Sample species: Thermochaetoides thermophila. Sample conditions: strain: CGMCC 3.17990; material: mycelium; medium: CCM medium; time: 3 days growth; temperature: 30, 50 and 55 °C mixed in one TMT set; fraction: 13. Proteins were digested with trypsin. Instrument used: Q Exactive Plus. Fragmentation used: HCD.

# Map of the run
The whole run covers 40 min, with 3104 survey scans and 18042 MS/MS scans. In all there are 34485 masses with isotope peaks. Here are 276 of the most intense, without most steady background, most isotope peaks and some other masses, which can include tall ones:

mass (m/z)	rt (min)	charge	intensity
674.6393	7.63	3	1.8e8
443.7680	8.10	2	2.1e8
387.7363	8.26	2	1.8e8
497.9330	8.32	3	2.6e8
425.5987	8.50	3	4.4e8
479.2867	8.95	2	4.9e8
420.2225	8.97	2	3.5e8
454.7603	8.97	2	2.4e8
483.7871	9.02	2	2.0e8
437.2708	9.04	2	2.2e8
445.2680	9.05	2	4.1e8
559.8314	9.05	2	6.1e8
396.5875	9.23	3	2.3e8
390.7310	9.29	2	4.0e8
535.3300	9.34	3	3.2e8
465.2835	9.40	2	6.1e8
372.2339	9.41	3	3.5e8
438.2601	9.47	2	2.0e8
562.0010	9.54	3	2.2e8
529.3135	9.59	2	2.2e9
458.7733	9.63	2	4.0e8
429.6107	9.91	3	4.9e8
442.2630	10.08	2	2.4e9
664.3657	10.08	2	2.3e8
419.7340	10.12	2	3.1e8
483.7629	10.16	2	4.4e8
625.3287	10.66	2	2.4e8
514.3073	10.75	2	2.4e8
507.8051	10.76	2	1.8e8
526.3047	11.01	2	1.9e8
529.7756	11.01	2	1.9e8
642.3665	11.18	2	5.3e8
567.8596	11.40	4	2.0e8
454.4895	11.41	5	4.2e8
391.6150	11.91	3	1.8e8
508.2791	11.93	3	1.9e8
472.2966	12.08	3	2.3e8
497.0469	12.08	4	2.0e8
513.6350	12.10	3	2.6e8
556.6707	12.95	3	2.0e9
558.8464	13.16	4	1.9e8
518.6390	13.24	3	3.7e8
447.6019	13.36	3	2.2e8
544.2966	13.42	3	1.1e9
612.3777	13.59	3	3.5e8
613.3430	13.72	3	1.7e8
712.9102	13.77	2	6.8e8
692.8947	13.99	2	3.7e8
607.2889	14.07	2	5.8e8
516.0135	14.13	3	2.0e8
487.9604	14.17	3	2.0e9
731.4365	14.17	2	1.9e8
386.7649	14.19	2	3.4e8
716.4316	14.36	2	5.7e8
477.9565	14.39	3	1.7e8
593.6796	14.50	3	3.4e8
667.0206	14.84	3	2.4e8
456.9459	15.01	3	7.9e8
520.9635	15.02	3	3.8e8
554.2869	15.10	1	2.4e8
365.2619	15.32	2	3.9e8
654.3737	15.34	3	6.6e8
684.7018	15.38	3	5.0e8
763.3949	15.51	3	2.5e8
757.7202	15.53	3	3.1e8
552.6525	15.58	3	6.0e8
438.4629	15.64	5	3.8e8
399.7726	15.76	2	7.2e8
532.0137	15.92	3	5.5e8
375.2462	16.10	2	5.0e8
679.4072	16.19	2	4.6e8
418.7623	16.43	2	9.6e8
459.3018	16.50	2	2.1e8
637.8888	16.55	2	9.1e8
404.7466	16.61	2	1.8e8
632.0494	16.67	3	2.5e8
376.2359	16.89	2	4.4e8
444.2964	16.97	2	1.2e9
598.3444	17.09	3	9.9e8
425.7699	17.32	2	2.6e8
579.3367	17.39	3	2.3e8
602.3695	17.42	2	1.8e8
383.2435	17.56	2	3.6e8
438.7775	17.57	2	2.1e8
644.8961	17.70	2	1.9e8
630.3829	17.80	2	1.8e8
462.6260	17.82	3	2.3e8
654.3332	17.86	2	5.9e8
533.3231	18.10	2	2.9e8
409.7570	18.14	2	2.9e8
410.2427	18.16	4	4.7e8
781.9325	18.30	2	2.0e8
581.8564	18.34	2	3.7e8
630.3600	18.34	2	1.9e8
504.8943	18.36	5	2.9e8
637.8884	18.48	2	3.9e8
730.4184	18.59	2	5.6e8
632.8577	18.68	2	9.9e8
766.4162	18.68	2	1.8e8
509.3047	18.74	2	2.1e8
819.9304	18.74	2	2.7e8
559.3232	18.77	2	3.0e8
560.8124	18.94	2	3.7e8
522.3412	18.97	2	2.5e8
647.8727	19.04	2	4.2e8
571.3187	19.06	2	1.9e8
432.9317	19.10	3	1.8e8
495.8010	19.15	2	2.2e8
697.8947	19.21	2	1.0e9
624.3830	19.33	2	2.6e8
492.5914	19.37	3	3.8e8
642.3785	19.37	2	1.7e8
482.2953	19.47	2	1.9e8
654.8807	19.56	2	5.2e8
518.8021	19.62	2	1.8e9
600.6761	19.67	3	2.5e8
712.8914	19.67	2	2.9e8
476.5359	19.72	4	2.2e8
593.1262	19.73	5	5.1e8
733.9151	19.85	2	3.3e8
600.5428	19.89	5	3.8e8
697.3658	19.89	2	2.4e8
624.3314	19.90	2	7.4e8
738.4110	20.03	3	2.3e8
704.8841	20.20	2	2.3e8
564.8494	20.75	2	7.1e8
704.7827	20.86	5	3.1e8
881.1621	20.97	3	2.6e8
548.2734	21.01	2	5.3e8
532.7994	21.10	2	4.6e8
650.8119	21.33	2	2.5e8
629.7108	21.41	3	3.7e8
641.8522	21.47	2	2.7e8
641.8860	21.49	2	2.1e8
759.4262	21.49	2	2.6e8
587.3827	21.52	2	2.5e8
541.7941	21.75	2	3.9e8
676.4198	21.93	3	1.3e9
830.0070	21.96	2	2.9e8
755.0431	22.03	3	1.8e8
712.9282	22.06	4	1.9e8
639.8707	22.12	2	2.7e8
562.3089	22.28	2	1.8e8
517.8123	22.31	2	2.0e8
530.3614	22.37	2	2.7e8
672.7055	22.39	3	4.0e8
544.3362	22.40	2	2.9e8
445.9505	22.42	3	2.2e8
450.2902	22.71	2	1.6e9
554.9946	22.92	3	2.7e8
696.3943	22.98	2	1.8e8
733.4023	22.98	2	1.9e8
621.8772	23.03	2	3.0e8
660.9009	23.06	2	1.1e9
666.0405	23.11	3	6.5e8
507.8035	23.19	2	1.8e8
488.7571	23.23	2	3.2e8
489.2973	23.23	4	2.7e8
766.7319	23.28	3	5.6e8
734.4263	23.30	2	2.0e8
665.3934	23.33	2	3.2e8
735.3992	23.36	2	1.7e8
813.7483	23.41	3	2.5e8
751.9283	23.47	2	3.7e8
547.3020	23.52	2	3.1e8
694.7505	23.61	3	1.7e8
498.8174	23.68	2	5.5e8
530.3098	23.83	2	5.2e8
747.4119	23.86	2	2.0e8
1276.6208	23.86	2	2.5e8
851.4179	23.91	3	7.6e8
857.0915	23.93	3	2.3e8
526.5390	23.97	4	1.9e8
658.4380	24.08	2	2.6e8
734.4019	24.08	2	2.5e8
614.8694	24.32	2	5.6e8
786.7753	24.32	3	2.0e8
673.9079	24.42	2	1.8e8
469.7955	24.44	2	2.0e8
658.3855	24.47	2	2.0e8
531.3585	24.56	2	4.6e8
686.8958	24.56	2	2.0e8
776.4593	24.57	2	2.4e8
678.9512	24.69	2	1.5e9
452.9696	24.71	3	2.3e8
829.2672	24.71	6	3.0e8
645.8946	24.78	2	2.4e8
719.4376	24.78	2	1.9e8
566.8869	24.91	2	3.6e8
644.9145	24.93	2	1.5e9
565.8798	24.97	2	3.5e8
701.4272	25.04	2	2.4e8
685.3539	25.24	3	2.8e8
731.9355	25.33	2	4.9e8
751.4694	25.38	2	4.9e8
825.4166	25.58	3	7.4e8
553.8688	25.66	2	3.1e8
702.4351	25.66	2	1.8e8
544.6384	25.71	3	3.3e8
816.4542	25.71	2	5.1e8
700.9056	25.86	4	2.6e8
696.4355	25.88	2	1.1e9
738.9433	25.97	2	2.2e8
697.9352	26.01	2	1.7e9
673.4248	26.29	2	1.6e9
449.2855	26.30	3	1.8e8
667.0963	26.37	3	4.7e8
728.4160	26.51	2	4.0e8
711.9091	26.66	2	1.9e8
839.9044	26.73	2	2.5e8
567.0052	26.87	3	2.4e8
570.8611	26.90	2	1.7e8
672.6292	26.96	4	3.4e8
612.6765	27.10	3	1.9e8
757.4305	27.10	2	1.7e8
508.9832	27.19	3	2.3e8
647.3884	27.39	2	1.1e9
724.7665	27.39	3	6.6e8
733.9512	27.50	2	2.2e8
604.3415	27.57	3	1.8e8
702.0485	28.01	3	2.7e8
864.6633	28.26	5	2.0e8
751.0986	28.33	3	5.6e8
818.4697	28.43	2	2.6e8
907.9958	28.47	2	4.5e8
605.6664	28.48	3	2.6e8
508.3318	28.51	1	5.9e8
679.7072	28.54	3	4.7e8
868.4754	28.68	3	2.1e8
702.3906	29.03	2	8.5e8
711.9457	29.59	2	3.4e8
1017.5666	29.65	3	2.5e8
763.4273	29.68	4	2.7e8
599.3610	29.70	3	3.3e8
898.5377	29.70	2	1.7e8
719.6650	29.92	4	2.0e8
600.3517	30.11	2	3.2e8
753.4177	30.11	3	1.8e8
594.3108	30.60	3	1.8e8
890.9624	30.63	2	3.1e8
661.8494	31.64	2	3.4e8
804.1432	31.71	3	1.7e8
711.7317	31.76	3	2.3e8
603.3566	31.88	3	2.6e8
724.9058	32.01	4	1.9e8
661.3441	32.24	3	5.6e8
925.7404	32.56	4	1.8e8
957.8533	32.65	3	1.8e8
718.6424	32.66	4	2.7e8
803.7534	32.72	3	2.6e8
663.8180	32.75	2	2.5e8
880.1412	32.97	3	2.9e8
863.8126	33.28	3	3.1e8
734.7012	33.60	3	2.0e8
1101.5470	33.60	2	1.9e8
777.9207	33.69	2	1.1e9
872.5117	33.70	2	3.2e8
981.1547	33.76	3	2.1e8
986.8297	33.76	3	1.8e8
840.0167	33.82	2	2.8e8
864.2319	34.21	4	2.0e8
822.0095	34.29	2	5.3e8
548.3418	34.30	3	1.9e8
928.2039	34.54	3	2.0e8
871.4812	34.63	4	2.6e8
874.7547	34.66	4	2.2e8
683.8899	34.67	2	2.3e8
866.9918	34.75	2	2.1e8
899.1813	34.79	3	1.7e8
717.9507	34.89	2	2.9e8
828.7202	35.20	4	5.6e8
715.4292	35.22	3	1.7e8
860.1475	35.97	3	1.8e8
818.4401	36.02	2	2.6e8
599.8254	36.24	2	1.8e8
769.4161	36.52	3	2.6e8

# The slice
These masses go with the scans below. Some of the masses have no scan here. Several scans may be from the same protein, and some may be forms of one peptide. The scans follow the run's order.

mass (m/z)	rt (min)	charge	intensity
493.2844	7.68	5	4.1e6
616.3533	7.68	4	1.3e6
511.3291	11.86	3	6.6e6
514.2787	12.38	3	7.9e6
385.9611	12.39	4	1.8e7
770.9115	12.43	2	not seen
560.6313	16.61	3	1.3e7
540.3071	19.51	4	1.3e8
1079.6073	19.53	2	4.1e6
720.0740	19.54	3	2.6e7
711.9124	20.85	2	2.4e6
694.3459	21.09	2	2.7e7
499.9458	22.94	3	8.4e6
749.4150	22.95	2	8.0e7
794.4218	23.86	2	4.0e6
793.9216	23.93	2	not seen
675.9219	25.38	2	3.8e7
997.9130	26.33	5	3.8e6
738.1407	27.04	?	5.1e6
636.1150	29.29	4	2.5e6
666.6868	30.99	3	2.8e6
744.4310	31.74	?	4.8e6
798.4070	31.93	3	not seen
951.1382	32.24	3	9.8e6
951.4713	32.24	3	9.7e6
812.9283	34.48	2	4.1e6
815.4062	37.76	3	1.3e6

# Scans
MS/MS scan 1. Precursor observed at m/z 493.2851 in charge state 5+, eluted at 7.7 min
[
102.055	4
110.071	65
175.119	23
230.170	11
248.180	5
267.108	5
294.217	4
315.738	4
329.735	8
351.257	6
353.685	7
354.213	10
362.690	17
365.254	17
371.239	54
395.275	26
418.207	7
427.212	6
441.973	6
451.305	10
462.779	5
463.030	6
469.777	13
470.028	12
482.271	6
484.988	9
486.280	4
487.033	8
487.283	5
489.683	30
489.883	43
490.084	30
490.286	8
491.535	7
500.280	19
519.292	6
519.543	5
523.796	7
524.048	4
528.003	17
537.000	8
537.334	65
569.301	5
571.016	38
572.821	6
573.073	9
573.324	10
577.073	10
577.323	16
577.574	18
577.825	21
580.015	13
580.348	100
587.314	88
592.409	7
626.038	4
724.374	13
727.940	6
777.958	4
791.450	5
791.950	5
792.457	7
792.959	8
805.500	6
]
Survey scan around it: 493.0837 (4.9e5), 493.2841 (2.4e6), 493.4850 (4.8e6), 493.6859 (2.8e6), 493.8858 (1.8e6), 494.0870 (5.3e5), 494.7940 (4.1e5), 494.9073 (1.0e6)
Putative peptide: (tmt)-K(tmt)AAPK(tmt)PAEEEHSEPVR
ID confidence: 99%
Alternative assignments: nothing close
Source protein: Putative myosin I binding protein (CTHT_0037770, G0S869, Chaetomium thermophilum)
Fragment matches: 102.055: immonium E, 110.071: immonium H, 175.119: y1, 230.170: whole tag, 267.108: internal EH, 294.217: b1²⁺, 329.735: b2²⁺, 353.685: y6-H2O²⁺, 354.213: y3-NH3, 362.690: y6²⁺, 365.254: b3²⁺, 371.239: y3, 395.275: b5³⁺, 418.207: y7-H2O²⁺, 427.212: y7²⁺, 451.305: b7³⁺, 482.271: y4-H2O, 489.683: prec-H2O⁵⁺, 489.883: prec-NH3⁵⁺, 490.084: prec-NH3⁵⁺+i, 490.286: prec-NH3⁵⁺+2i, 500.280: y4, 537.334: b9³⁺, 569.301: y5-H2O, 580.348: b10³⁺, 587.314: y5, 592.409: b5²⁺, 626.038: b11³⁺, 724.374: y6, 805.500: b9²⁺

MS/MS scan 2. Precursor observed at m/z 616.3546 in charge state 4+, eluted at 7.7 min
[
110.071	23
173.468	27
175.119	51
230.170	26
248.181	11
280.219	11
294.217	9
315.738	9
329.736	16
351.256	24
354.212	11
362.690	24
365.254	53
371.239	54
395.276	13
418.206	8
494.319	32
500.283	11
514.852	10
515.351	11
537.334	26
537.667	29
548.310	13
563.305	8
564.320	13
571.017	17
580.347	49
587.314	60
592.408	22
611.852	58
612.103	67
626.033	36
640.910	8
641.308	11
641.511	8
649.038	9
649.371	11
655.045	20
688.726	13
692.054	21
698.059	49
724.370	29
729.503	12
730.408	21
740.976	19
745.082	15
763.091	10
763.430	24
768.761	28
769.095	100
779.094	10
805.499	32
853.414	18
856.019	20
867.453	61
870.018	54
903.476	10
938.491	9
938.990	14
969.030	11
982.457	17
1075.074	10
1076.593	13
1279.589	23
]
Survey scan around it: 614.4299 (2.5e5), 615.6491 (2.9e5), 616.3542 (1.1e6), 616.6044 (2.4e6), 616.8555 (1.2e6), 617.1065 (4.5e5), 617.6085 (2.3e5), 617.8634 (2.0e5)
The same neutral mass as scan 1, in a different charge state and at about the same time. Shared peaks include scan 1's b10³⁺, b11³⁺, y1, y3, y4, y5, y6 and y6²⁺.
Putative peptide: (tmt)-K(tmt)AAPK(tmt)PAEEEHSEPVR
ID confidence: 99%
Alternative assignments: nothing close
Source protein: Putative myosin I binding protein (CTHT_0037770, G0S869, Chaetomium thermophilum)
Fragment matches: 110.071: immonium H, 175.119: y1, 230.170: whole tag, 294.217: b1²⁺, 329.736: b2²⁺, 354.212: y3-NH3, 362.690: y6²⁺, 365.254: b3²⁺, 371.239: y3, 395.276: b5³⁺, 418.206: y7-H2O²⁺, 494.319: b8³⁺, 500.283: y4, 537.334: b9³⁺, 537.667: b9³⁺+i, 580.347: b10³⁺, 587.314: y5, 592.408: b5²⁺, 611.852: prec-H2O⁴⁺, 612.103: prec-NH3⁴⁺, 626.033: b11³⁺, 655.045: b12³⁺, 698.059: b13³⁺, 724.370: y6, 729.503: b3, 730.408: b14³⁺, 740.976: b8²⁺, 763.430: b15³⁺, 805.499: b9²⁺, 853.414: y7, 867.453: y13²⁺, 870.018: b10²⁺, 938.491: y15²⁺, 938.990: y15²⁺+i, 982.457: y8, 1279.589: y11

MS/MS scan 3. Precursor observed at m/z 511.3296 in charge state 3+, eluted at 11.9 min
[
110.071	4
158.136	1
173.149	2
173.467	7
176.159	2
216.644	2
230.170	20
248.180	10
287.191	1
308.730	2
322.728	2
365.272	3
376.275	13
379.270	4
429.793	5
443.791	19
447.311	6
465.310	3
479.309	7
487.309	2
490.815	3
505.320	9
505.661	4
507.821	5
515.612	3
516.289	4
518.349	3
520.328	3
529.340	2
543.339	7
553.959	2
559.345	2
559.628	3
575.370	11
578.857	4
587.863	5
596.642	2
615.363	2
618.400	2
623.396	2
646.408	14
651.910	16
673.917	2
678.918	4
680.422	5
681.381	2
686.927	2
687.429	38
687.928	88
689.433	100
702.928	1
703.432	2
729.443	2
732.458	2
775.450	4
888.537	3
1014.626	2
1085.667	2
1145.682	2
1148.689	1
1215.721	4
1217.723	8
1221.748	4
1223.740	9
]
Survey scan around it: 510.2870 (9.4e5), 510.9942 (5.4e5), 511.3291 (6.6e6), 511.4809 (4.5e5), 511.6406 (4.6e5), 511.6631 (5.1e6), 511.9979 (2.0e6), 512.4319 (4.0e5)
Putative peptide: (tmt)-GK(tmt)LEAGAAK(tmt)
ID confidence: 99%
Alternative assignments: nothing close
Source protein: RNA recognition motif-containing protein (CTHT_0055180, G0SBX9, Chaetomium thermophilum)
Fragment matches: 230.170: whole tag, 287.191: b1, 322.728: b2²⁺, 376.275: y1, 379.270: b3²⁺, 443.791: b4²⁺, 447.311: y2, 479.309: b5²⁺, 507.821: b6²⁺, 518.349: y3, 543.339: b7²⁺, 575.370: y4, 578.857: b8²⁺, 623.396: y8²⁺, 646.408: y5, 775.450: y6, 888.537: y7, 1014.626: b6, 1085.667: b7

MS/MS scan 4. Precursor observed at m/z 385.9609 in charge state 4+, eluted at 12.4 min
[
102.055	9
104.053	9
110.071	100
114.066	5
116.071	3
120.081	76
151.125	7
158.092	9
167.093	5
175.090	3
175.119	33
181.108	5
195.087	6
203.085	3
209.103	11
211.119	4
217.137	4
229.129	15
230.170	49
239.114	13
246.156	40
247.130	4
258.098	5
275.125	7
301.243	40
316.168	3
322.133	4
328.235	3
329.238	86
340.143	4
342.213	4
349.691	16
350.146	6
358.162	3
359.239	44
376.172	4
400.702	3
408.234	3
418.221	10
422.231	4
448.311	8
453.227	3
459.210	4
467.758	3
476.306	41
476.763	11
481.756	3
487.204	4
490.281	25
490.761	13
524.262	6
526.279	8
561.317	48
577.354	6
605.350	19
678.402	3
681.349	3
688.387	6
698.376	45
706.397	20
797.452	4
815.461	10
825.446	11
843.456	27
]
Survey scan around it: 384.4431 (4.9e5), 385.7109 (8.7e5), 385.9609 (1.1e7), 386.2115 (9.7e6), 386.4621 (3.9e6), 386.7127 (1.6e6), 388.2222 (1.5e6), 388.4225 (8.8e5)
Putative peptide: (tmt)-VFETHHAMIAR
ID confidence: 99%
Alternative assignments: nothing close
Source protein: Isoleucine--tRNA ligase, cytoplasmic (CTHT_0007350, G0RYN8, Chaetomium thermophilum)
Fragment matches: 102.055: immonium E, 104.053: immonium M, 110.071: immonium H, 120.081: immonium F, 158.092: y1-NH3, 175.090: internal AM-CO, 175.119: y1, 181.108: internal HA-CO, 203.085: internal AM, 209.103: internal HA, 211.119: internal TH-CO, 229.129: y2-NH3, 230.170: whole tag, 239.114: internal TH, 246.156: y2, 247.130: internal HH-CO, 275.125: internal HH, 301.243: a1, 316.168: internal AMI, 329.238: b1, 340.143: internal HAM, 342.213: y3-NH3, 349.691: y6²⁺, 358.162: internal THH-H2O, 359.239: y3, 376.172: internal THH, 418.221: y7²⁺, 422.231: b5²⁺, 448.311: a2, 453.227: internal HAMI, 476.306: b2, 481.756: b6-H2O²⁺, 490.281: y4, 490.761: b6²⁺, 524.262: y9-H2O²⁺, 526.279: b7²⁺, 561.317: y5, 577.354: a3, 605.350: b3, 678.402: a4, 681.349: y6-NH3, 688.387: b4-H2O, 698.376: y6, 706.397: b4, 815.461: a5, 825.446: b5-H2O, 843.456: b5

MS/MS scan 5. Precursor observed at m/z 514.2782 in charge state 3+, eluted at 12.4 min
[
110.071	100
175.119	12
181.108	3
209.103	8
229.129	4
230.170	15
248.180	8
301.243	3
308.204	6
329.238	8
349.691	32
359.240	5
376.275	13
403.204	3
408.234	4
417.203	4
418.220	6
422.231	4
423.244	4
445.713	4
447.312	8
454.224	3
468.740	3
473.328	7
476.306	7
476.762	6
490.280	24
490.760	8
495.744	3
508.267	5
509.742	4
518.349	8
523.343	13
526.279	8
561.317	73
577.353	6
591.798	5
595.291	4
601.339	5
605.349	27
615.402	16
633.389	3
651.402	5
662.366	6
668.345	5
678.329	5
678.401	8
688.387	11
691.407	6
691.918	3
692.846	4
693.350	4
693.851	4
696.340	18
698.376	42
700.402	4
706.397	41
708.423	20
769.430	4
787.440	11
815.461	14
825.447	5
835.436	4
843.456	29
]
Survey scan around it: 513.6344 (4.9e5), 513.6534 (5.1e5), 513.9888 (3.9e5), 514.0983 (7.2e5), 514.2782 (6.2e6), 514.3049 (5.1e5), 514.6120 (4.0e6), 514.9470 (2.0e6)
The same neutral mass as scan 4, at another charge and at about the same time. The peaks in common include that scan's b7²⁺, y1, y3, y4, y5, y6, y6²⁺ and y7²⁺.
Putative peptide: (tmt)-VFETHHAMIAR
ID confidence: 99%
Alternative assignments: nothing close
Source protein: Isoleucine--tRNA ligase, cytoplasmic (CTHT_0007350, G0RYN8, Chaetomium thermophilum)
Fragment matches: 110.071: immonium H, 175.119: y1, 181.108: internal HA-CO, 209.103: internal HA, 229.129: y2-NH3, 230.170: whole tag, 301.243: a1, 329.238: b1, 349.691: y6²⁺, 359.240: y3, 418.220: y7²⁺, 422.231: b5²⁺, 468.740: y8²⁺, 476.306: b2, 490.280: y4, 490.760: b6²⁺, 526.279: b7²⁺, 561.317: y5, 577.353: a3, 591.798: b8²⁺, 605.349: b3, 678.401: a4, 688.387: b4-H2O, 698.376: y6, 706.397: b4, 815.461: a5, 825.447: b5-H2O, 835.436: y7, 843.456: b5
Apparently also in the isolation window: (tmt)-EIEVSHPAAK(tmt) (3+, m/z 513.64): 376.275: y1, 447.312: y2, 518.349: y3, 601.339: b3, 615.402: y4, 700.402: b4, 787.440: b5

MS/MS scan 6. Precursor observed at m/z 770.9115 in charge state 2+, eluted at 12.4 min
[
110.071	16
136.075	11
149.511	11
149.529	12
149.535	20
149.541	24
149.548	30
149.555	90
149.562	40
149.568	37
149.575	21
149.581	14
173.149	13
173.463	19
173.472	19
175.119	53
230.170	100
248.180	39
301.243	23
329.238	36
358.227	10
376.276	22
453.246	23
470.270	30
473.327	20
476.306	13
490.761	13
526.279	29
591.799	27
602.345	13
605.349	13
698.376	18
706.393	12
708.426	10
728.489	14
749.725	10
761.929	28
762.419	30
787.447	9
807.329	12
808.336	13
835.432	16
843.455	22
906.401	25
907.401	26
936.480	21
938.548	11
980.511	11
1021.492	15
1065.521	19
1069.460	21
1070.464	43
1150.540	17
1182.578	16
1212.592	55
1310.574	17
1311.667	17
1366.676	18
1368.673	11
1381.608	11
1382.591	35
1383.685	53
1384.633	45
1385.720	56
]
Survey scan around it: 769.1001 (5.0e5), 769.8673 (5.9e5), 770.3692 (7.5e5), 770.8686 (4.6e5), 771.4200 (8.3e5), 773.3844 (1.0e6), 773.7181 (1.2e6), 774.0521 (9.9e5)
Same neutral mass as scan 5, at another charge and at about the same time. Recurring here: that scan's b4, b5, b6²⁺, b7²⁺, b8²⁺, y1, y6 and y7.
Putative peptide: (tmt)-VFETHHAMIAR
ID confidence: 99%
Alternative assignments: nothing close
Source protein: Isoleucine--tRNA ligase, cytoplasmic (CTHT_0007350, G0RYN8, Chaetomium thermophilum)
Fragment matches: 110.071: immonium H, 175.119: y1, 230.170: whole tag, 301.243: a1, 329.238: b1, 476.306: b2, 490.761: b6²⁺, 526.279: b7²⁺, 591.799: b8²⁺, 605.349: b3, 698.376: y6, 706.393: b4, 835.432: y7, 843.455: b5, 936.480: y8, 980.511: b6, 1065.521: y9, 1212.592: y10
Apparently also in the isolation window: (tmt)-C(cam)EQC(cam)VYPPTR (2+, m/z 769.87): 470.270: y4, 807.329: b4, 906.401: b5, 1069.460: b6

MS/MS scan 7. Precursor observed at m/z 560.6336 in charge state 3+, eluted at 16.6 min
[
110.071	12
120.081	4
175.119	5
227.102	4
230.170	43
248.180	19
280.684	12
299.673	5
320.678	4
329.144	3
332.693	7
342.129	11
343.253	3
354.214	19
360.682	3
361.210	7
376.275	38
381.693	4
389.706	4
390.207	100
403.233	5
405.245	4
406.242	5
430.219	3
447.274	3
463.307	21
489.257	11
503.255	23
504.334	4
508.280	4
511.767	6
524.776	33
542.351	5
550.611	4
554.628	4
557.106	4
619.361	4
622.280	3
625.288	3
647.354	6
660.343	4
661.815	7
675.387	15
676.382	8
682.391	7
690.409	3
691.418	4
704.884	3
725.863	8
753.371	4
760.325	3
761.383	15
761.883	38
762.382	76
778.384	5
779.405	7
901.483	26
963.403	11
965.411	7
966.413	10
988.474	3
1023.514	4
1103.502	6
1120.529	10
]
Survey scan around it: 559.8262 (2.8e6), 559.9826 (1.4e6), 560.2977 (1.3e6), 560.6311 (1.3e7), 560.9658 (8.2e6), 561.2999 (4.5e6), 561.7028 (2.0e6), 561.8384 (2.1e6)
Putative peptide: (tmt)-MFRDPEDPSK(tmt)
ID confidence: 99%
Alternative assignments: nothing close
Source protein: Putative chromatin structure remodeling complex protein (CTHT_0037900, G0S882, Chaetomium thermophilum)
Fragment matches: 120.081: immonium F, 227.102: internal PE, 230.170: whole tag, 280.684: y3²⁺, 332.693: b3²⁺, 342.129: internal DPE, 361.210: b1, 376.275: y1, 381.693: b4-NH3²⁺, 390.207: b4²⁺, 430.219: b5-NH3²⁺, 463.307: y2, 503.255: b6²⁺, 508.280: b2, 542.351: y3-H2O, 554.628: prec-H2O³⁺, 647.354: b3-NH3, 660.343: y9²⁺, 675.387: y4, 762.382: b4-NH3, 779.405: b4, 901.483: y6, 988.474: b6-NH3, 1103.502: b7-NH3, 1120.529: b7

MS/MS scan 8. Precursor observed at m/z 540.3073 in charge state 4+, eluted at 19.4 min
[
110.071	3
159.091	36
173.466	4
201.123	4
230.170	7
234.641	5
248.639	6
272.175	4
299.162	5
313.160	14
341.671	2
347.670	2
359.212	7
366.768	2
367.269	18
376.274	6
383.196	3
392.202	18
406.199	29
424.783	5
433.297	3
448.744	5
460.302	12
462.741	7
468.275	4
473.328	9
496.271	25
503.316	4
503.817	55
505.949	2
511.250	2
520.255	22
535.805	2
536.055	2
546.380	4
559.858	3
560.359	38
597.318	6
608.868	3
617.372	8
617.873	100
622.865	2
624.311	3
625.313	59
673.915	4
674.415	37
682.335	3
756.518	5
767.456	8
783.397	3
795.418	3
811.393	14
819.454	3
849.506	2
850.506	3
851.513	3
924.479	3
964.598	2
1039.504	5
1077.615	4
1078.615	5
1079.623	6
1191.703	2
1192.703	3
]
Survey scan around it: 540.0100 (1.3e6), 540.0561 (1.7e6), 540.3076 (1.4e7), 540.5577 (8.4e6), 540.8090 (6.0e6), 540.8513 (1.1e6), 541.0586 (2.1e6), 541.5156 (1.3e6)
Putative peptide: (tmt)-EHEWIDISADK(tmt)K(tmt)
ID confidence: 99%
Alternative assignments: nothing close
Source protein: Glycine cleavage system H protein (CTHT_0027810, G0S787, Chaetomium thermophilum)
Fragment matches: 110.071: immonium H, 159.091: immonium W, 201.123: internal IS, 230.170: whole tag, 248.639: b2²⁺, 313.160: b3²⁺, 359.212: b1, 367.269: y2²⁺, 376.274: y1, 406.199: b4²⁺, 424.783: y3²⁺, 460.302: y4²⁺, 462.741: b5²⁺, 468.275: a2, 496.271: b2, 503.817: y5²⁺, 511.250: b6-H2O²⁺, 520.255: b6²⁺, 535.805: prec-H2O⁴⁺, 536.055: prec-NH3⁴⁺, 560.359: y6²⁺, 597.318: a3, 608.868: y7-H2O²⁺, 617.873: y7²⁺, 625.313: b3, 674.415: y8²⁺, 767.456: y9²⁺, 783.397: a4, 811.393: b4, 924.479: b5, 1039.504: b6

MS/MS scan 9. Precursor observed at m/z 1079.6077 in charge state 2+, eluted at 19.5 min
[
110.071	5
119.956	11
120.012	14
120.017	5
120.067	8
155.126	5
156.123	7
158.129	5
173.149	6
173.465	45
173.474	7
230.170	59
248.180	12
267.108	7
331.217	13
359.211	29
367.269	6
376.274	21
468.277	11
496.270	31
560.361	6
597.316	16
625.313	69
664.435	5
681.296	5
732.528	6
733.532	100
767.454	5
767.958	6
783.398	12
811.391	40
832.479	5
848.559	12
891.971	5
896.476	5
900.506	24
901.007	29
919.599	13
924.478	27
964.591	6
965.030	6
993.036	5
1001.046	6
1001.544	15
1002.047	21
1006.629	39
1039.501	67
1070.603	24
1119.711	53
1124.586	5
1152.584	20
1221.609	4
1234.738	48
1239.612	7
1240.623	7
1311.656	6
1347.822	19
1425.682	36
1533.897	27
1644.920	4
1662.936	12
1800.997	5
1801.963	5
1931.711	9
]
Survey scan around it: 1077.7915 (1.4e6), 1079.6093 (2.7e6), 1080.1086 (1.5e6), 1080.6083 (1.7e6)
The same neutral mass as scan 8, at another charge and at about the same time. The peaks in common include scan 8's b2, b3, b4, b5, b6, y1, y6²⁺ and y9²⁺.
Putative peptide: (tmt)-EHEWIDISADK(tmt)K(tmt)
ID confidence: 99%
Alternative assignments: nothing close
Source protein: Glycine cleavage system H protein (CTHT_0027810, G0S787, Chaetomium thermophilum)
Fragment matches: 110.071: immonium H, 230.170: whole tag, 267.108: internal HE, 331.217: a1, 359.211: b1, 376.274: y1, 468.277: a2, 496.270: b2, 560.361: y6²⁺, 597.316: a3, 625.313: b3, 733.532: y2, 767.454: y9²⁺, 767.958: y9²⁺+i, 783.398: a4, 811.391: b4, 848.559: y3, 891.971: b11²⁺, 896.476: a5, 900.506: y11²⁺, 901.007: y11²⁺+i, 919.599: y4, 924.478: b5, 1006.629: y5, 1039.501: b6, 1070.603: prec-H2O²⁺, 1119.711: y6, 1124.586: a7, 1152.584: b7, 1221.609: b8-H2O, 1234.738: y7, 1239.612: b8, 1240.623: b8+i, 1347.822: y8, 1425.682: b10, 1533.897: y9, 1644.920: y10-H2O, 1662.936: y10

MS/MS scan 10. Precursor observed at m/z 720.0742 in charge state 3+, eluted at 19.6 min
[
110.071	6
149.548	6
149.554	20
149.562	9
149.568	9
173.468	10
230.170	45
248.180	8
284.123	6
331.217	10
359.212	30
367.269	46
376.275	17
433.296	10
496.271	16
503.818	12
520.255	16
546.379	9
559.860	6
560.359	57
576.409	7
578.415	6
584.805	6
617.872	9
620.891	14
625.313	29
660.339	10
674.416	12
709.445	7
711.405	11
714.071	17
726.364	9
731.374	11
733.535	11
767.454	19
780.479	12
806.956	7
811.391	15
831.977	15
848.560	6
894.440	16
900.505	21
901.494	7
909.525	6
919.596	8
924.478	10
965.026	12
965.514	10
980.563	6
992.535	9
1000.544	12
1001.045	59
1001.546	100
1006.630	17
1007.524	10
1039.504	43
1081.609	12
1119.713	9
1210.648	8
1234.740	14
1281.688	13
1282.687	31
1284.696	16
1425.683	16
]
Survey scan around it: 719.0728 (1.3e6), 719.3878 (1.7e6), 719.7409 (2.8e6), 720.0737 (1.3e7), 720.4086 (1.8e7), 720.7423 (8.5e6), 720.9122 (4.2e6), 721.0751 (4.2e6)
The same neutral mass as scan 9, at another charge and at about the same time. Shared peaks include that scan's y3, y4, y5, y6, y6²⁺, y7, y9²⁺ and y11²⁺.
Putative peptide: (tmt)-EHEWIDISADK(tmt)K(tmt)
ID confidence: 99%
Alternative assignments: nothing close
Source protein: Glycine cleavage system H protein (CTHT_0027810, G0S787, Chaetomium thermophilum)
Fragment matches: 110.071: immonium H, 230.170: whole tag, 331.217: a1, 359.212: b1, 367.269: y2²⁺, 376.275: y1, 496.271: b2, 503.818: y5²⁺, 520.255: b6²⁺, 560.359: y6²⁺, 617.872: y7²⁺, 625.313: b3, 674.416: y8²⁺, 714.071: prec-H2O³⁺, 733.535: y2, 767.454: y9²⁺, 811.391: b4, 831.977: y10²⁺, 848.560: y3, 900.505: y11²⁺, 919.596: y4, 924.478: b5, 1006.630: y5, 1039.504: b6, 1119.713: y6, 1234.740: y7, 1425.683: b10

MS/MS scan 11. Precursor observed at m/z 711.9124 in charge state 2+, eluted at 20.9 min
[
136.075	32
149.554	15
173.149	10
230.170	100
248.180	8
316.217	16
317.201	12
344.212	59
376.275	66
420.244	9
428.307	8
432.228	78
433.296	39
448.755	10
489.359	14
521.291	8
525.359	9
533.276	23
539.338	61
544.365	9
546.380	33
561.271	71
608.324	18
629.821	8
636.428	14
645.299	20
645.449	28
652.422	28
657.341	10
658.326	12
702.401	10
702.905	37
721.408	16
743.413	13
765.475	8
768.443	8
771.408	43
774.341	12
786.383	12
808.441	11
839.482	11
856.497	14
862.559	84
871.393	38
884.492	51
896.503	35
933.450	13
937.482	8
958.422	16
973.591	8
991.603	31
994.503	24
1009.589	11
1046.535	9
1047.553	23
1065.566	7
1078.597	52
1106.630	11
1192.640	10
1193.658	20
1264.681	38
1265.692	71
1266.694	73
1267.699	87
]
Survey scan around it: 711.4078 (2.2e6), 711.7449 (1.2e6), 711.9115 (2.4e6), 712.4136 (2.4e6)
Putative peptide: (tmt)-SDEPLIYK(tmt)
ID confidence: 99%
Alternative assignments: nothing close
Source protein: Isoleucine--tRNA ligase, cytoplasmic (CTHT_0007350, G0RYN8, Chaetomium thermophilum)
Fragment matches: 136.075: immonium Y, 230.170: whole tag, 317.201: b1, 376.275: y1, 432.228: b2, 533.276: a3, 539.338: y2, 561.271: b3, 652.422: y3, 658.326: b4, 702.905: prec-H2O²⁺, 743.413: a5, 771.408: b5, 856.497: a6, 862.559: y5, 884.492: b6, 973.591: y6-H2O, 991.603: y6, 1047.553: b7, 1106.630: y7

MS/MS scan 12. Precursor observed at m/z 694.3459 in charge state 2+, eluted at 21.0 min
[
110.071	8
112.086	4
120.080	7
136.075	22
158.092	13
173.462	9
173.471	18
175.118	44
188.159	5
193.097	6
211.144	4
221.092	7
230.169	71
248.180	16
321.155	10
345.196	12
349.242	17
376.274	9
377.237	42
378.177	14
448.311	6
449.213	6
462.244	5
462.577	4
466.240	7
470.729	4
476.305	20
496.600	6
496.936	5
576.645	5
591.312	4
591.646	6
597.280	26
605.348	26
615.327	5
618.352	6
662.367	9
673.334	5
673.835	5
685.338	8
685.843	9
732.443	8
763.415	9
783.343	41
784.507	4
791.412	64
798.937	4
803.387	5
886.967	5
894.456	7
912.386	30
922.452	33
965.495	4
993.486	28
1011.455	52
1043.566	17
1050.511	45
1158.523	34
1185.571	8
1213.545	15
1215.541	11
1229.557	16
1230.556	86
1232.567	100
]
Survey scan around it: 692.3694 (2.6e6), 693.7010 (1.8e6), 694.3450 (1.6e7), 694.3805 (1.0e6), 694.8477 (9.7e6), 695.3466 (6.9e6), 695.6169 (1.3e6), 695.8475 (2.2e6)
Putative peptide: (tmt)-FVEGEMAGYR
ID confidence: 99%
Alternative assignments: nothing close
Source protein: Isoleucine--tRNA ligase, cytoplasmic (CTHT_0007350, G0RYN8, Chaetomium thermophilum)
Fragment matches: 112.086: immonium R-NH3, 120.080: immonium F, 136.075: immonium Y, 158.092: y1-NH3, 175.118: y1, 193.097: internal GY-CO, 221.092: internal GY, 230.169: whole tag, 321.155: y2-NH3, 349.242: a1, 377.237: b1, 378.177: y3-NH3, 448.311: a2, 449.213: y4-NH3, 466.240: y4, 476.305: b2, 597.280: y5, 605.348: b3, 662.367: b4, 685.338: prec-H2O²⁺, 685.843: prec-H2O²⁺+i, 763.415: a5, 783.343: y7, 791.412: b5, 894.456: a6, 912.386: y8, 922.452: b6, 965.495: a7, 993.486: b7, 1011.455: y9, 1050.511: b8

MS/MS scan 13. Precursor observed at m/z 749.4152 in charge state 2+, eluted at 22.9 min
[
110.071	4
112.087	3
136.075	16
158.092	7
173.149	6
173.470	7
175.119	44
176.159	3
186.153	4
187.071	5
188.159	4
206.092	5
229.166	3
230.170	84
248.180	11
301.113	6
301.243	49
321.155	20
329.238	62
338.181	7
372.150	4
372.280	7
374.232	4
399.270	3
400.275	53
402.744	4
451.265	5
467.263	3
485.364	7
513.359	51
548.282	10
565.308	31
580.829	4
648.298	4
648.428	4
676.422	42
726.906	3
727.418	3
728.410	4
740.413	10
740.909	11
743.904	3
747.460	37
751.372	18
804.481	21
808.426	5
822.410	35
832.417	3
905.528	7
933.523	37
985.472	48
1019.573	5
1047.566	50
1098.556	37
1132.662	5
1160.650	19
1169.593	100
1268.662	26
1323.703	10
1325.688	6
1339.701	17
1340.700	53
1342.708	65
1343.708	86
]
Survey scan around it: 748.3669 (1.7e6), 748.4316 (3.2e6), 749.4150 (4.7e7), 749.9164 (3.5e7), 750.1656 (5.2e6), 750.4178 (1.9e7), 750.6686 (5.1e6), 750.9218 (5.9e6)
Putative peptide: (tmt)-VALYAGENIYR
ID confidence: 99%
Alternative assignments: nothing close
Source protein: Protein phosphatase 2C homolog 2 (CTHT_0050940, G0SD91, Chaetomium thermophilum)
Fragment matches: 112.087: immonium R-NH3, 136.075: immonium Y, 158.092: y1-NH3, 175.119: y1, 187.071: internal GE, 230.170: whole tag, 301.113: internal GEN, 301.243: a1, 321.155: y2-NH3, 329.238: b1, 338.181: y2, 372.150: internal AGEN, 372.280: a2, 400.275: b2, 451.265: y3, 485.364: a3, 513.359: b3, 548.282: y4-NH3, 565.308: y4, 648.428: a4, 676.422: b4, 740.413: prec-H2O²⁺, 740.909: prec-NH3²⁺, 747.460: b5, 751.372: y6, 804.481: b6, 822.410: y7, 905.528: a7, 933.523: b7, 985.472: y8, 1019.573: a8, 1047.566: b8, 1098.556: y9, 1160.650: b9, 1169.593: y10, 1323.703: b10

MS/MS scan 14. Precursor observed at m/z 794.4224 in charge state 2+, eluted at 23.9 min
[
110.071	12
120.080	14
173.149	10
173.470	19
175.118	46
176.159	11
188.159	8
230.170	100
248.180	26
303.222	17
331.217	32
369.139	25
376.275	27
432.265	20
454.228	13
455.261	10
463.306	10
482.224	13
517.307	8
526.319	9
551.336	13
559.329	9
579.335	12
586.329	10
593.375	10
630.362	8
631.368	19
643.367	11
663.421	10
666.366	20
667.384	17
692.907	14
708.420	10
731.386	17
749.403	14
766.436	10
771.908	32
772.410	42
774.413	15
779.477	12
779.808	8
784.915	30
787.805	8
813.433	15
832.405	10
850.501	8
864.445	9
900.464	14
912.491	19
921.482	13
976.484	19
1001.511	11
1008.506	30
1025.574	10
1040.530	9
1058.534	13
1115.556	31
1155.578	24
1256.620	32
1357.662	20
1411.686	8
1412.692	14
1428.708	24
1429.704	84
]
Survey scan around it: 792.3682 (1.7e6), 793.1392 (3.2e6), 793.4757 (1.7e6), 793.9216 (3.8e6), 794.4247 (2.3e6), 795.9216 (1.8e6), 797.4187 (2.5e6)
Putative peptide: (tmt)-TTFSFSTGGPSLR with an M+1 precursor
ID confidence: 99%
Alternative assignments: nothing close
Source protein: RING-type E3 ubiquitin transferase (CTHT_0029990, G0S8I3, Chaetomium thermophilum)
Fragment matches: 120.080: immonium F, 175.118: y1, 230.170: whole tag, 303.222: a1, 331.217: b1, 432.265: b2, 455.261: y4-NH3, 551.336: a3, 579.335: b3, 586.329: y6, 666.366: b4, 774.413: y8, 784.915: prec-H2O²⁺, 813.433: b5, 900.464: b6, 921.482: y9, 1001.511: b7, 1008.506: y10, 1040.530: b8-H2O, 1058.534: b8, 1115.556: b9, 1155.578: y11, 1256.620: y12

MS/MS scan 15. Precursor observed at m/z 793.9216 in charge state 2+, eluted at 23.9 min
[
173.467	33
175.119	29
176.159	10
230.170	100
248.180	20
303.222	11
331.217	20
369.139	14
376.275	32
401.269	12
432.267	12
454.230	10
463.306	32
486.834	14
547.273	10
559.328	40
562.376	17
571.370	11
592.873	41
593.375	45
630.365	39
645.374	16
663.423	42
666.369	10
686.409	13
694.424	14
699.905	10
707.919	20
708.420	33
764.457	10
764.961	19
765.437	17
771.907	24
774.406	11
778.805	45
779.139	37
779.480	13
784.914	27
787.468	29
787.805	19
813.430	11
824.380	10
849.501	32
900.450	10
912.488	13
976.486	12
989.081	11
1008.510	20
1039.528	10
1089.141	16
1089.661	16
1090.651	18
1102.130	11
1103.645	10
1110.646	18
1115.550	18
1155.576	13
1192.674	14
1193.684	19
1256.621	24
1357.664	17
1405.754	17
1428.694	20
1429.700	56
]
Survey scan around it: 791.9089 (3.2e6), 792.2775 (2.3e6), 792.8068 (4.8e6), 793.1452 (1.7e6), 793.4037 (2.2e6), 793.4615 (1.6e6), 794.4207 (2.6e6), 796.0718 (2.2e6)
Putative peptide: (tmt)-TTFSFSTGGPSLR
ID confidence: 99%
Alternative assignments: nothing close
Source protein: RING-type E3 ubiquitin transferase (CTHT_0029990, G0S8I3, Chaetomium thermophilum)
Fragment matches: 175.119: y1, 230.170: whole tag, 303.222: a1, 331.217: b1, 432.267: b2, 666.369: b4, 774.406: y8, 784.914: prec-H2O²⁺, 813.430: b5, 900.450: b6, 1008.510: y10, 1115.550: b9, 1155.576: y11, 1256.621: y12

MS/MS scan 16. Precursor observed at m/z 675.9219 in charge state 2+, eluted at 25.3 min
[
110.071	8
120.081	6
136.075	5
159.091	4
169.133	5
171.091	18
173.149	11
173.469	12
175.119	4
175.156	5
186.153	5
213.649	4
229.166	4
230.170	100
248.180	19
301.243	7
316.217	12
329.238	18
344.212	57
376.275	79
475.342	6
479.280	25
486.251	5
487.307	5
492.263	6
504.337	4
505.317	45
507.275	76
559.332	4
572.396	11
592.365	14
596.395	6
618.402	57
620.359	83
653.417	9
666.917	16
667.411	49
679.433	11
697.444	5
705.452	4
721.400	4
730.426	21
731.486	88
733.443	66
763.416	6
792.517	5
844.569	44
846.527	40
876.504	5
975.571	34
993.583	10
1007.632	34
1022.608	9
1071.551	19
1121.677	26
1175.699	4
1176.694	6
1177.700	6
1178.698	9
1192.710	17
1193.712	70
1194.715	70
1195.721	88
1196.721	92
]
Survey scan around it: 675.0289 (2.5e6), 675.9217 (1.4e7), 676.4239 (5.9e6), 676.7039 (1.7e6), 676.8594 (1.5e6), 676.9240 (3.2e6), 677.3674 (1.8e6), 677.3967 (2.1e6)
Putative peptide: (tmt)-NYILLEK(tmt)
ID confidence: 99%
Alternative assignments: nothing close
Source protein: Isoleucine--tRNA ligase, cytoplasmic (CTHT_0007350, G0RYN8, Chaetomium thermophilum)
Fragment matches: 136.075: immonium Y, 230.170: whole tag, 316.217: a1, 344.212: b1, 376.275: y1, 479.280: a2, 487.307: y2-H2O, 505.317: y2, 507.275: b2, 592.365: a3, 618.402: y3, 620.359: b3, 666.917: prec-H2O²⁺, 667.411: prec-NH3²⁺, 705.452: a4, 731.486: y4, 733.443: b4, 844.569: y5, 846.527: b5, 975.571: b6, 1007.632: y6

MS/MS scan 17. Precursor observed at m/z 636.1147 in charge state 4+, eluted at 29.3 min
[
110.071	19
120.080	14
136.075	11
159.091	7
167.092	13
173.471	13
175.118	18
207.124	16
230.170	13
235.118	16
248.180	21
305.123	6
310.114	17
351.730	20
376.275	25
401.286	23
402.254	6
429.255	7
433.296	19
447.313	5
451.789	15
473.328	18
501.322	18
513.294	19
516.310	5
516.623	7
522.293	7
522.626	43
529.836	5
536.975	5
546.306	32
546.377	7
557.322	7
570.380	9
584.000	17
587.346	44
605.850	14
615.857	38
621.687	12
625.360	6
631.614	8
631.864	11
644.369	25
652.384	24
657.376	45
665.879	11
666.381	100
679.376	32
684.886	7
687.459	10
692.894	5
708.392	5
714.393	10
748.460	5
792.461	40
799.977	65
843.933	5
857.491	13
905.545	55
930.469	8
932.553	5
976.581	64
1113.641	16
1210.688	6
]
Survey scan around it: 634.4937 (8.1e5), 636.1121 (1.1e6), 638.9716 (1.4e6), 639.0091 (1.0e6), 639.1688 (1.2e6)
Putative peptide: (tmt)-K(tmt)DTVVGDGTPHALIYDLLR
ID confidence: 99%
Alternative assignments: nothing close
Source protein: Putative myosin I binding protein (CTHT_0037770, G0S869, Chaetomium thermophilum)
Fragment matches: 110.071: immonium H, 136.075: immonium Y, 175.118: y1, 207.124: internal PH-CO, 230.170: whole tag, 235.118: internal PH, 351.730: b2²⁺, 401.286: y3, 402.254: b3²⁺, 451.789: b4²⁺, 501.322: b5²⁺, 516.310: y4, 522.626: b11³⁺, 529.836: b6²⁺, 546.306: b12³⁺, 557.322: y9²⁺, 584.000: b13³⁺, 587.346: b7²⁺, 605.850: y10²⁺, 615.857: b8²⁺, 631.614: prec-H2O⁴⁺, 631.864: prec-NH3⁴⁺, 657.376: b9-H2O²⁺, 666.381: b9²⁺, 679.376: y5, 684.886: y12²⁺, 714.393: b16³⁺, 792.461: y6, 905.545: y7, 976.581: y8, 1113.641: y9, 1210.688: y10

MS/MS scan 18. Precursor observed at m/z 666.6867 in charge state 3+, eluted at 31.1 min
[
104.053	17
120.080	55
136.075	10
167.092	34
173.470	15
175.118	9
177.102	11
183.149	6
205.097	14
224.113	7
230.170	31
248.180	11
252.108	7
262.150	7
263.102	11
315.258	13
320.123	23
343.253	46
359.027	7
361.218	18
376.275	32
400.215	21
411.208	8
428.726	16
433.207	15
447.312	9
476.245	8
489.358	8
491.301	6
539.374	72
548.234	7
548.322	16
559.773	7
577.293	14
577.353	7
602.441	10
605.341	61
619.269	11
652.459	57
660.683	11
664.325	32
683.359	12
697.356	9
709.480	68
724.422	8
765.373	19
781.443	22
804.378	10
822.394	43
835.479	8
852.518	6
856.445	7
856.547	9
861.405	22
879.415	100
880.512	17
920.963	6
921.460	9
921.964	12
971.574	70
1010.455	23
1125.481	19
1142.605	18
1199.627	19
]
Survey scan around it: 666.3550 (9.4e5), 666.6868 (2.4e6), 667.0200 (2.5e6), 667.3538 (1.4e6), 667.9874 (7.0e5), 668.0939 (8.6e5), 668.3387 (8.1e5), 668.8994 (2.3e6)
Putative peptide: (tmt)-ISFFGVFDGH(cam)GGDK(tmt)
ID confidence: 90%
Alternative assignments: nothing close
Source protein: Protein phosphatase 2C homolog 2 (CTHT_0050940, G0SD91, Chaetomium thermophilum)
Fragment matches: 120.080: immonium F, 230.170: whole tag, 315.258: a1, 320.123: internal FDG, 343.253: b1, 376.275: y1, 400.215: y5²⁺, 428.726: y6²⁺, 491.301: y2, 548.322: y3, 559.773: y8²⁺, 577.353: b3, 605.341: y4, 660.683: prec-H2O³⁺, 697.356: b10²⁺, 724.422: b4, 781.443: b5, 852.518: a6, 856.445: y6, 880.512: b6, 1142.605: b8, 1199.627: b9

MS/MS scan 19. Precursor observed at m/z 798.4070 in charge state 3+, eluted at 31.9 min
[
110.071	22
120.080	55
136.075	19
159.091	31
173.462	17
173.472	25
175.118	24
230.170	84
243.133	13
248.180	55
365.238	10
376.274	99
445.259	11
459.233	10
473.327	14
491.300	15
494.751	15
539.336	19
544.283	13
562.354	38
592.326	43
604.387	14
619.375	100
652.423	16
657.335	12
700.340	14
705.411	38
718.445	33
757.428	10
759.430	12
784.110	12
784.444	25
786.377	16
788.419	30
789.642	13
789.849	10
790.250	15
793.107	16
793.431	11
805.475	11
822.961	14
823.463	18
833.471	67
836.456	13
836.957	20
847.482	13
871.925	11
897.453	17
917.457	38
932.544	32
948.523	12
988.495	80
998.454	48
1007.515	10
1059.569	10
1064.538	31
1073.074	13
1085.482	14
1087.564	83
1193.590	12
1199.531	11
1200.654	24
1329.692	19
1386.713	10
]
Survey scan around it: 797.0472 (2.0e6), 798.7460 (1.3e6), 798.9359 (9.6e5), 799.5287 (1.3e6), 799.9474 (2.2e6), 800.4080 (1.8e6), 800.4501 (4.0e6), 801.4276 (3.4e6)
Putative peptide: (tmt)-LLC(cam)GDEAVLEGC(cam)EVGWK(tmt)
ID confidence: 90%
Alternative assignments: nothing close
Source protein: Protein arginine methyltransferase NDUFAF7 (CTHT_0070890, G0SFH9, Chaetomium thermophilum)
Fragment matches: 159.091: immonium W, 230.170: whole tag, 376.274: y1, 562.354: y2, 619.375: y3, 718.445: y4, 788.419: b5, 847.482: y5, 917.457: b6, 988.495: b7, 1007.515: y6, 1059.569: a8, 1064.538: y7, 1087.564: b8, 1193.590: y8, 1200.654: b9, 1329.692: b10, 1386.713: b11
Apparently also in the isolation window: (tmt)-SQFLQVFNNSPDETAFYR (3+, m/z 798.06): 175.118: y1, 445.259: b2, 592.326: b3, 657.335: y5, 705.411: b4, 786.377: y6, 833.471: b5, 932.544: b6, 998.454: y8, 1085.482: y9, 1199.531: y10

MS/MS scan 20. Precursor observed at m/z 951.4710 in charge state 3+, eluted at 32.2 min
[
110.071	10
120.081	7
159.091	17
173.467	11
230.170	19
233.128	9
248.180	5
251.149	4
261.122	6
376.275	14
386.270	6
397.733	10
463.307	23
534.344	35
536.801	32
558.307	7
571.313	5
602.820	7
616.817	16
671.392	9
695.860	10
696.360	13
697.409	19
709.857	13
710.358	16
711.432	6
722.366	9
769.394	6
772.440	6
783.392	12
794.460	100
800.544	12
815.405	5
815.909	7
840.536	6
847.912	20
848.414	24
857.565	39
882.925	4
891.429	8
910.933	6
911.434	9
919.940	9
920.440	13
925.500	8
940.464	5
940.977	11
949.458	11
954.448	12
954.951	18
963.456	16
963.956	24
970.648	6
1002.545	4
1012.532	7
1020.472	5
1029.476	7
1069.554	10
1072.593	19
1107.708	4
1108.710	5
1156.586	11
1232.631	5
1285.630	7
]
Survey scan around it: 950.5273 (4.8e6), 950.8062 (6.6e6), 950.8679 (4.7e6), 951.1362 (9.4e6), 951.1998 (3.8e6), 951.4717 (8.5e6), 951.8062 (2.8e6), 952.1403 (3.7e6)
Putative peptide: (tmt)-RVPEVFDC(cam)WFESGSMPYASK(tmt) with an M+2 precursor
ID confidence: 99%
Alternative assignments: nothing close
Source protein: Isoleucine--tRNA ligase, cytoplasmic (CTHT_0007350, G0RYN8, Chaetomium thermophilum)
Fragment matches: 120.081: immonium F, 159.091: immonium W, 230.170: whole tag, 233.128: internal PY-CO, 261.122: internal PY, 376.275: y1, 386.270: b1, 397.733: y5²⁺, 463.307: y2, 534.344: y3, 536.801: b7²⁺, 616.817: b8²⁺, 697.409: y4, 709.857: b9²⁺, 710.358: b9²⁺+i, 711.432: b4, 783.392: b10²⁺, 794.460: y5, 847.912: b11²⁺, 848.414: b11²⁺+i, 891.429: b12²⁺, 910.933: b13-H2O²⁺, 911.434: b13-H2O²⁺+i, 919.940: b13²⁺, 920.440: b13²⁺+i, 925.500: y6, 954.448: b14-H2O²⁺, 954.951: b14-H2O²⁺+i, 963.456: b14²⁺, 963.956: b14²⁺+i, 1012.532: y7, 1069.554: y8, 1072.593: b7, 1156.586: y9, 1232.631: b8, 1285.630: y10

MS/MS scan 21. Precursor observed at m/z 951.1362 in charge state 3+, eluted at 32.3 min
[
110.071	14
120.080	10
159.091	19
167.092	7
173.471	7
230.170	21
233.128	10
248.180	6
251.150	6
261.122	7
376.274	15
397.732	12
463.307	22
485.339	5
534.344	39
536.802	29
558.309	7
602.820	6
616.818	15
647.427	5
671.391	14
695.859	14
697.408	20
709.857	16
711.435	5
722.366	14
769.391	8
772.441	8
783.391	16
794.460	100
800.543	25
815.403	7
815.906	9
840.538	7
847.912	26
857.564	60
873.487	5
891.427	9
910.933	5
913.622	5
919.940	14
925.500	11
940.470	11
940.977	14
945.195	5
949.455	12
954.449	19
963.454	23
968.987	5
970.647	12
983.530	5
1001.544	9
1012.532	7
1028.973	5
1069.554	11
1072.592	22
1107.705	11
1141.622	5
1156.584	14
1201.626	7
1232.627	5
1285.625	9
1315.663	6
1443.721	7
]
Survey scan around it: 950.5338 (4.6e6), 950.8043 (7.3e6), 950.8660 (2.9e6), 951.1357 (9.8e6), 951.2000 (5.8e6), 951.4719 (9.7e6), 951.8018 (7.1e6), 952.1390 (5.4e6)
Putative peptide: (tmt)-RVPEVFDC(cam)WFESGSMPYASK(tmt) with an M+1 precursor
ID confidence: 99%
Alternative assignments: nothing close
Source protein: Isoleucine--tRNA ligase, cytoplasmic (CTHT_0007350, G0RYN8, Chaetomium thermophilum)
Fragment matches: 120.080: immonium F, 159.091: immonium W, 230.170: whole tag, 233.128: internal PY-CO, 261.122: internal PY, 376.274: y1, 397.732: y5²⁺, 463.307: y2, 485.339: b2, 534.344: y3, 536.802: b7²⁺, 616.818: b8²⁺, 697.408: y4, 709.857: b9²⁺, 711.435: b4, 783.391: b10²⁺, 794.460: y5, 847.912: b11²⁺, 891.427: b12²⁺, 910.933: b13-H2O²⁺, 919.940: b13²⁺, 925.500: y6, 954.449: b14-H2O²⁺, 963.454: b14²⁺, 1012.532: y7, 1028.973: b15²⁺, 1069.554: y8, 1072.592: b7, 1156.584: y9, 1232.627: b8, 1285.625: y10

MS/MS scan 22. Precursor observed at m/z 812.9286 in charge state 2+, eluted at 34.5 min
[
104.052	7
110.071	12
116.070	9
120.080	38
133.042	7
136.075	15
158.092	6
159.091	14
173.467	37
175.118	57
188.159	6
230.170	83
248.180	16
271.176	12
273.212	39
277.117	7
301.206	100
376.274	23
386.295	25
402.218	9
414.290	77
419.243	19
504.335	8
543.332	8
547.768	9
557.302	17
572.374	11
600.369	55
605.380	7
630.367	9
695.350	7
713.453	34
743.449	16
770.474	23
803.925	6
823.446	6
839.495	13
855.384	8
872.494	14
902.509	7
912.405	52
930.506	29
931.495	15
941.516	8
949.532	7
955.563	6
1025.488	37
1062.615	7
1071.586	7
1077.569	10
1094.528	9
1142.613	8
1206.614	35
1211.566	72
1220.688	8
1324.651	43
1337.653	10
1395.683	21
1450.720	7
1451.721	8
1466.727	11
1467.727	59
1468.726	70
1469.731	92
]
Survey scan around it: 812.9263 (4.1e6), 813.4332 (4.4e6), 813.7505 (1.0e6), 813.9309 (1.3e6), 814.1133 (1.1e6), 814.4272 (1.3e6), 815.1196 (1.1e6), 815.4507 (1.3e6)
Putative peptide: (tmt)-AIWLGC(cam)FEMLR
ID confidence: 99%
Alternative assignments: nothing close
Source protein: Nucleoporin NUP84 (NUP84, G0SER9, Chaetomium thermophilum)
Fragment matches: 104.052: immonium M, 120.080: immonium F, 133.042: immonium C(cam), 158.092: y1-NH3, 159.091: immonium W, 175.118: y1, 230.170: whole tag, 271.176: y2-NH3, 273.212: a1, 277.117: internal FE, 301.206: b1, 386.295: a2, 402.218: y3-NH3, 414.290: b2, 419.243: y3, 572.374: a3, 600.369: b3, 695.350: y5, 713.453: b4, 770.474: b5, 803.925: prec-H2O²⁺, 855.384: y6, 902.509: a6, 912.405: y7, 930.506: b6, 1025.488: y8, 1077.569: b7, 1206.614: b8, 1211.566: y9, 1324.651: y10, 1337.653: b9

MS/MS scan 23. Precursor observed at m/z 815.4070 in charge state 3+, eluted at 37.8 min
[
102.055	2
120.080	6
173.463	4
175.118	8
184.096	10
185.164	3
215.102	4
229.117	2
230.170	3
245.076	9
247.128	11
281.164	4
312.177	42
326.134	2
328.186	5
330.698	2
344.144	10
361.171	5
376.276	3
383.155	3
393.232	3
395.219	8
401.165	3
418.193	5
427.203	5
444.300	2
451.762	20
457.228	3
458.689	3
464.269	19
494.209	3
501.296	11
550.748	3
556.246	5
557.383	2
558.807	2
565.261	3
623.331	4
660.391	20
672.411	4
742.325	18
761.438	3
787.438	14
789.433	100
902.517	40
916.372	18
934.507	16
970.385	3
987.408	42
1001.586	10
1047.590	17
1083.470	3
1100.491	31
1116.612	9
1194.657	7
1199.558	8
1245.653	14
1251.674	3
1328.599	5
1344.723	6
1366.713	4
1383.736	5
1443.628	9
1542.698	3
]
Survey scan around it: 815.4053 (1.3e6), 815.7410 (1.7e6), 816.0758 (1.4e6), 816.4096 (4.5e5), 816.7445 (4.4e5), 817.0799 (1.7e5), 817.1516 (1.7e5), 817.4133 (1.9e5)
Putative peptide: no peptide assigned

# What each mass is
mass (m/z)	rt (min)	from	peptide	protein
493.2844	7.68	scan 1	(tmt)-K(tmt)AAPK(tmt)PAEEEHSEPVR	Putative myosin I binding protein (G0S869)
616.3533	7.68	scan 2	(tmt)-K(tmt)AAPK(tmt)PAEEEHSEPVR	Putative myosin I binding protein (G0S869)
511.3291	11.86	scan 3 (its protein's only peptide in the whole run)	(tmt)-GK(tmt)LEAGAAK(tmt)	RNA recognition motif-containing protein (G0SBX9) (rests on one peptide)
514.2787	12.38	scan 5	(tmt)-VFETHHAMIAR	Isoleucine--tRNA ligase, cytoplasmic (G0RYN8)
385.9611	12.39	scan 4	(tmt)-VFETHHAMIAR	Isoleucine--tRNA ligase, cytoplasmic (G0RYN8)
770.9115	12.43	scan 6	(tmt)-VFETHHAMIAR	Isoleucine--tRNA ligase, cytoplasmic (G0RYN8)
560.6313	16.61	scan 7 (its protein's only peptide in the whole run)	(tmt)-MFRDPEDPSK(tmt)	Putative chromatin structure remodeling complex protein (G0S882) (rests on one peptide)
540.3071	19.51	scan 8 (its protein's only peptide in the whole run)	(tmt)-EHEWIDISADK(tmt)K(tmt)	Glycine cleavage system H protein (G0S787) (rests on one peptide)
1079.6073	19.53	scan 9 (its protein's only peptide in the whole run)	(tmt)-EHEWIDISADK(tmt)K(tmt)	Glycine cleavage system H protein (G0S787) (rests on one peptide)
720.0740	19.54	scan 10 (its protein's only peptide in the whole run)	(tmt)-EHEWIDISADK(tmt)K(tmt)	Glycine cleavage system H protein (G0S787) (rests on one peptide)
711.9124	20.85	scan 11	(tmt)-SDEPLIYK(tmt)	Isoleucine--tRNA ligase, cytoplasmic (G0RYN8)
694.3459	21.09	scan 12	(tmt)-FVEGEMAGYR	Isoleucine--tRNA ligase, cytoplasmic (G0RYN8)
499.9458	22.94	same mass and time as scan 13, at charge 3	(tmt)-VALYAGENIYR	Protein phosphatase 2C homolog 2 (G0SD91)
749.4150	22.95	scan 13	(tmt)-VALYAGENIYR	Protein phosphatase 2C homolog 2 (G0SD91)
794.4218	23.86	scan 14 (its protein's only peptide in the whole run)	(tmt)-TTFSFSTGGPSLR with an M+1 precursor	RING-type E3 ubiquitin transferase (G0S8I3) (rests on one peptide)
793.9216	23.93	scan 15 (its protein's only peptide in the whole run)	(tmt)-TTFSFSTGGPSLR	RING-type E3 ubiquitin transferase (G0S8I3) (rests on one peptide)
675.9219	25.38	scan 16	(tmt)-NYILLEK(tmt)	Isoleucine--tRNA ligase, cytoplasmic (G0RYN8)
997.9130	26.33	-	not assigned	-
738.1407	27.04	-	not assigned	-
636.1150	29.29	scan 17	(tmt)-K(tmt)DTVVGDGTPHALIYDLLR	Putative myosin I binding protein (G0S869)
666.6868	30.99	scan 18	(tmt)-ISFFGVFDGH(cam)GGDK(tmt)	Protein phosphatase 2C homolog 2 (G0SD91)
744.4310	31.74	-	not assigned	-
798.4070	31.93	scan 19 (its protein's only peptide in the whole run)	(tmt)-LLC(cam)GDEAVLEGC(cam)EVGWK(tmt)	Protein arginine methyltransferase NDUFAF7 (G0SFH9) (rests on one peptide)
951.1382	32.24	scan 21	(tmt)-RVPEVFDC(cam)WFESGSMPYASK(tmt) with an M+1 precursor	Isoleucine--tRNA ligase, cytoplasmic (G0RYN8)
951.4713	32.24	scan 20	(tmt)-RVPEVFDC(cam)WFESGSMPYASK(tmt) with an M+2 precursor	Isoleucine--tRNA ligase, cytoplasmic (G0RYN8)
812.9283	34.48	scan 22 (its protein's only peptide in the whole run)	(tmt)-AIWLGC(cam)FEMLR	NUP84 (rests on one peptide)
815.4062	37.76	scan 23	not assigned	-

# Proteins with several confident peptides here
- Scans 1, 2 and 17: 2 peptides of Putative myosin I binding protein (CTHT_0037770, G0S869, Chaetomium thermophilum). These scans cover residues 498-513 and 1065-1083 of its 1215 residues.
- Scans 4, 5, 6, 11, 12, 16, 20 and 21: 5 peptides of Isoleucine--tRNA ligase, cytoplasmic (CTHT_0007350, G0RYN8, Chaetomium thermophilum). These scans cover residues 249-255, 399-406, 517-536, 704-713 and 1023-1033 of its 2313 residues.
- Scans 13 and 18: 2 peptides of Protein phosphatase 2C homolog 2 (CTHT_0050940, G0SD91, Chaetomium thermophilum). These scans cover residues 61-85 of its 437 residues.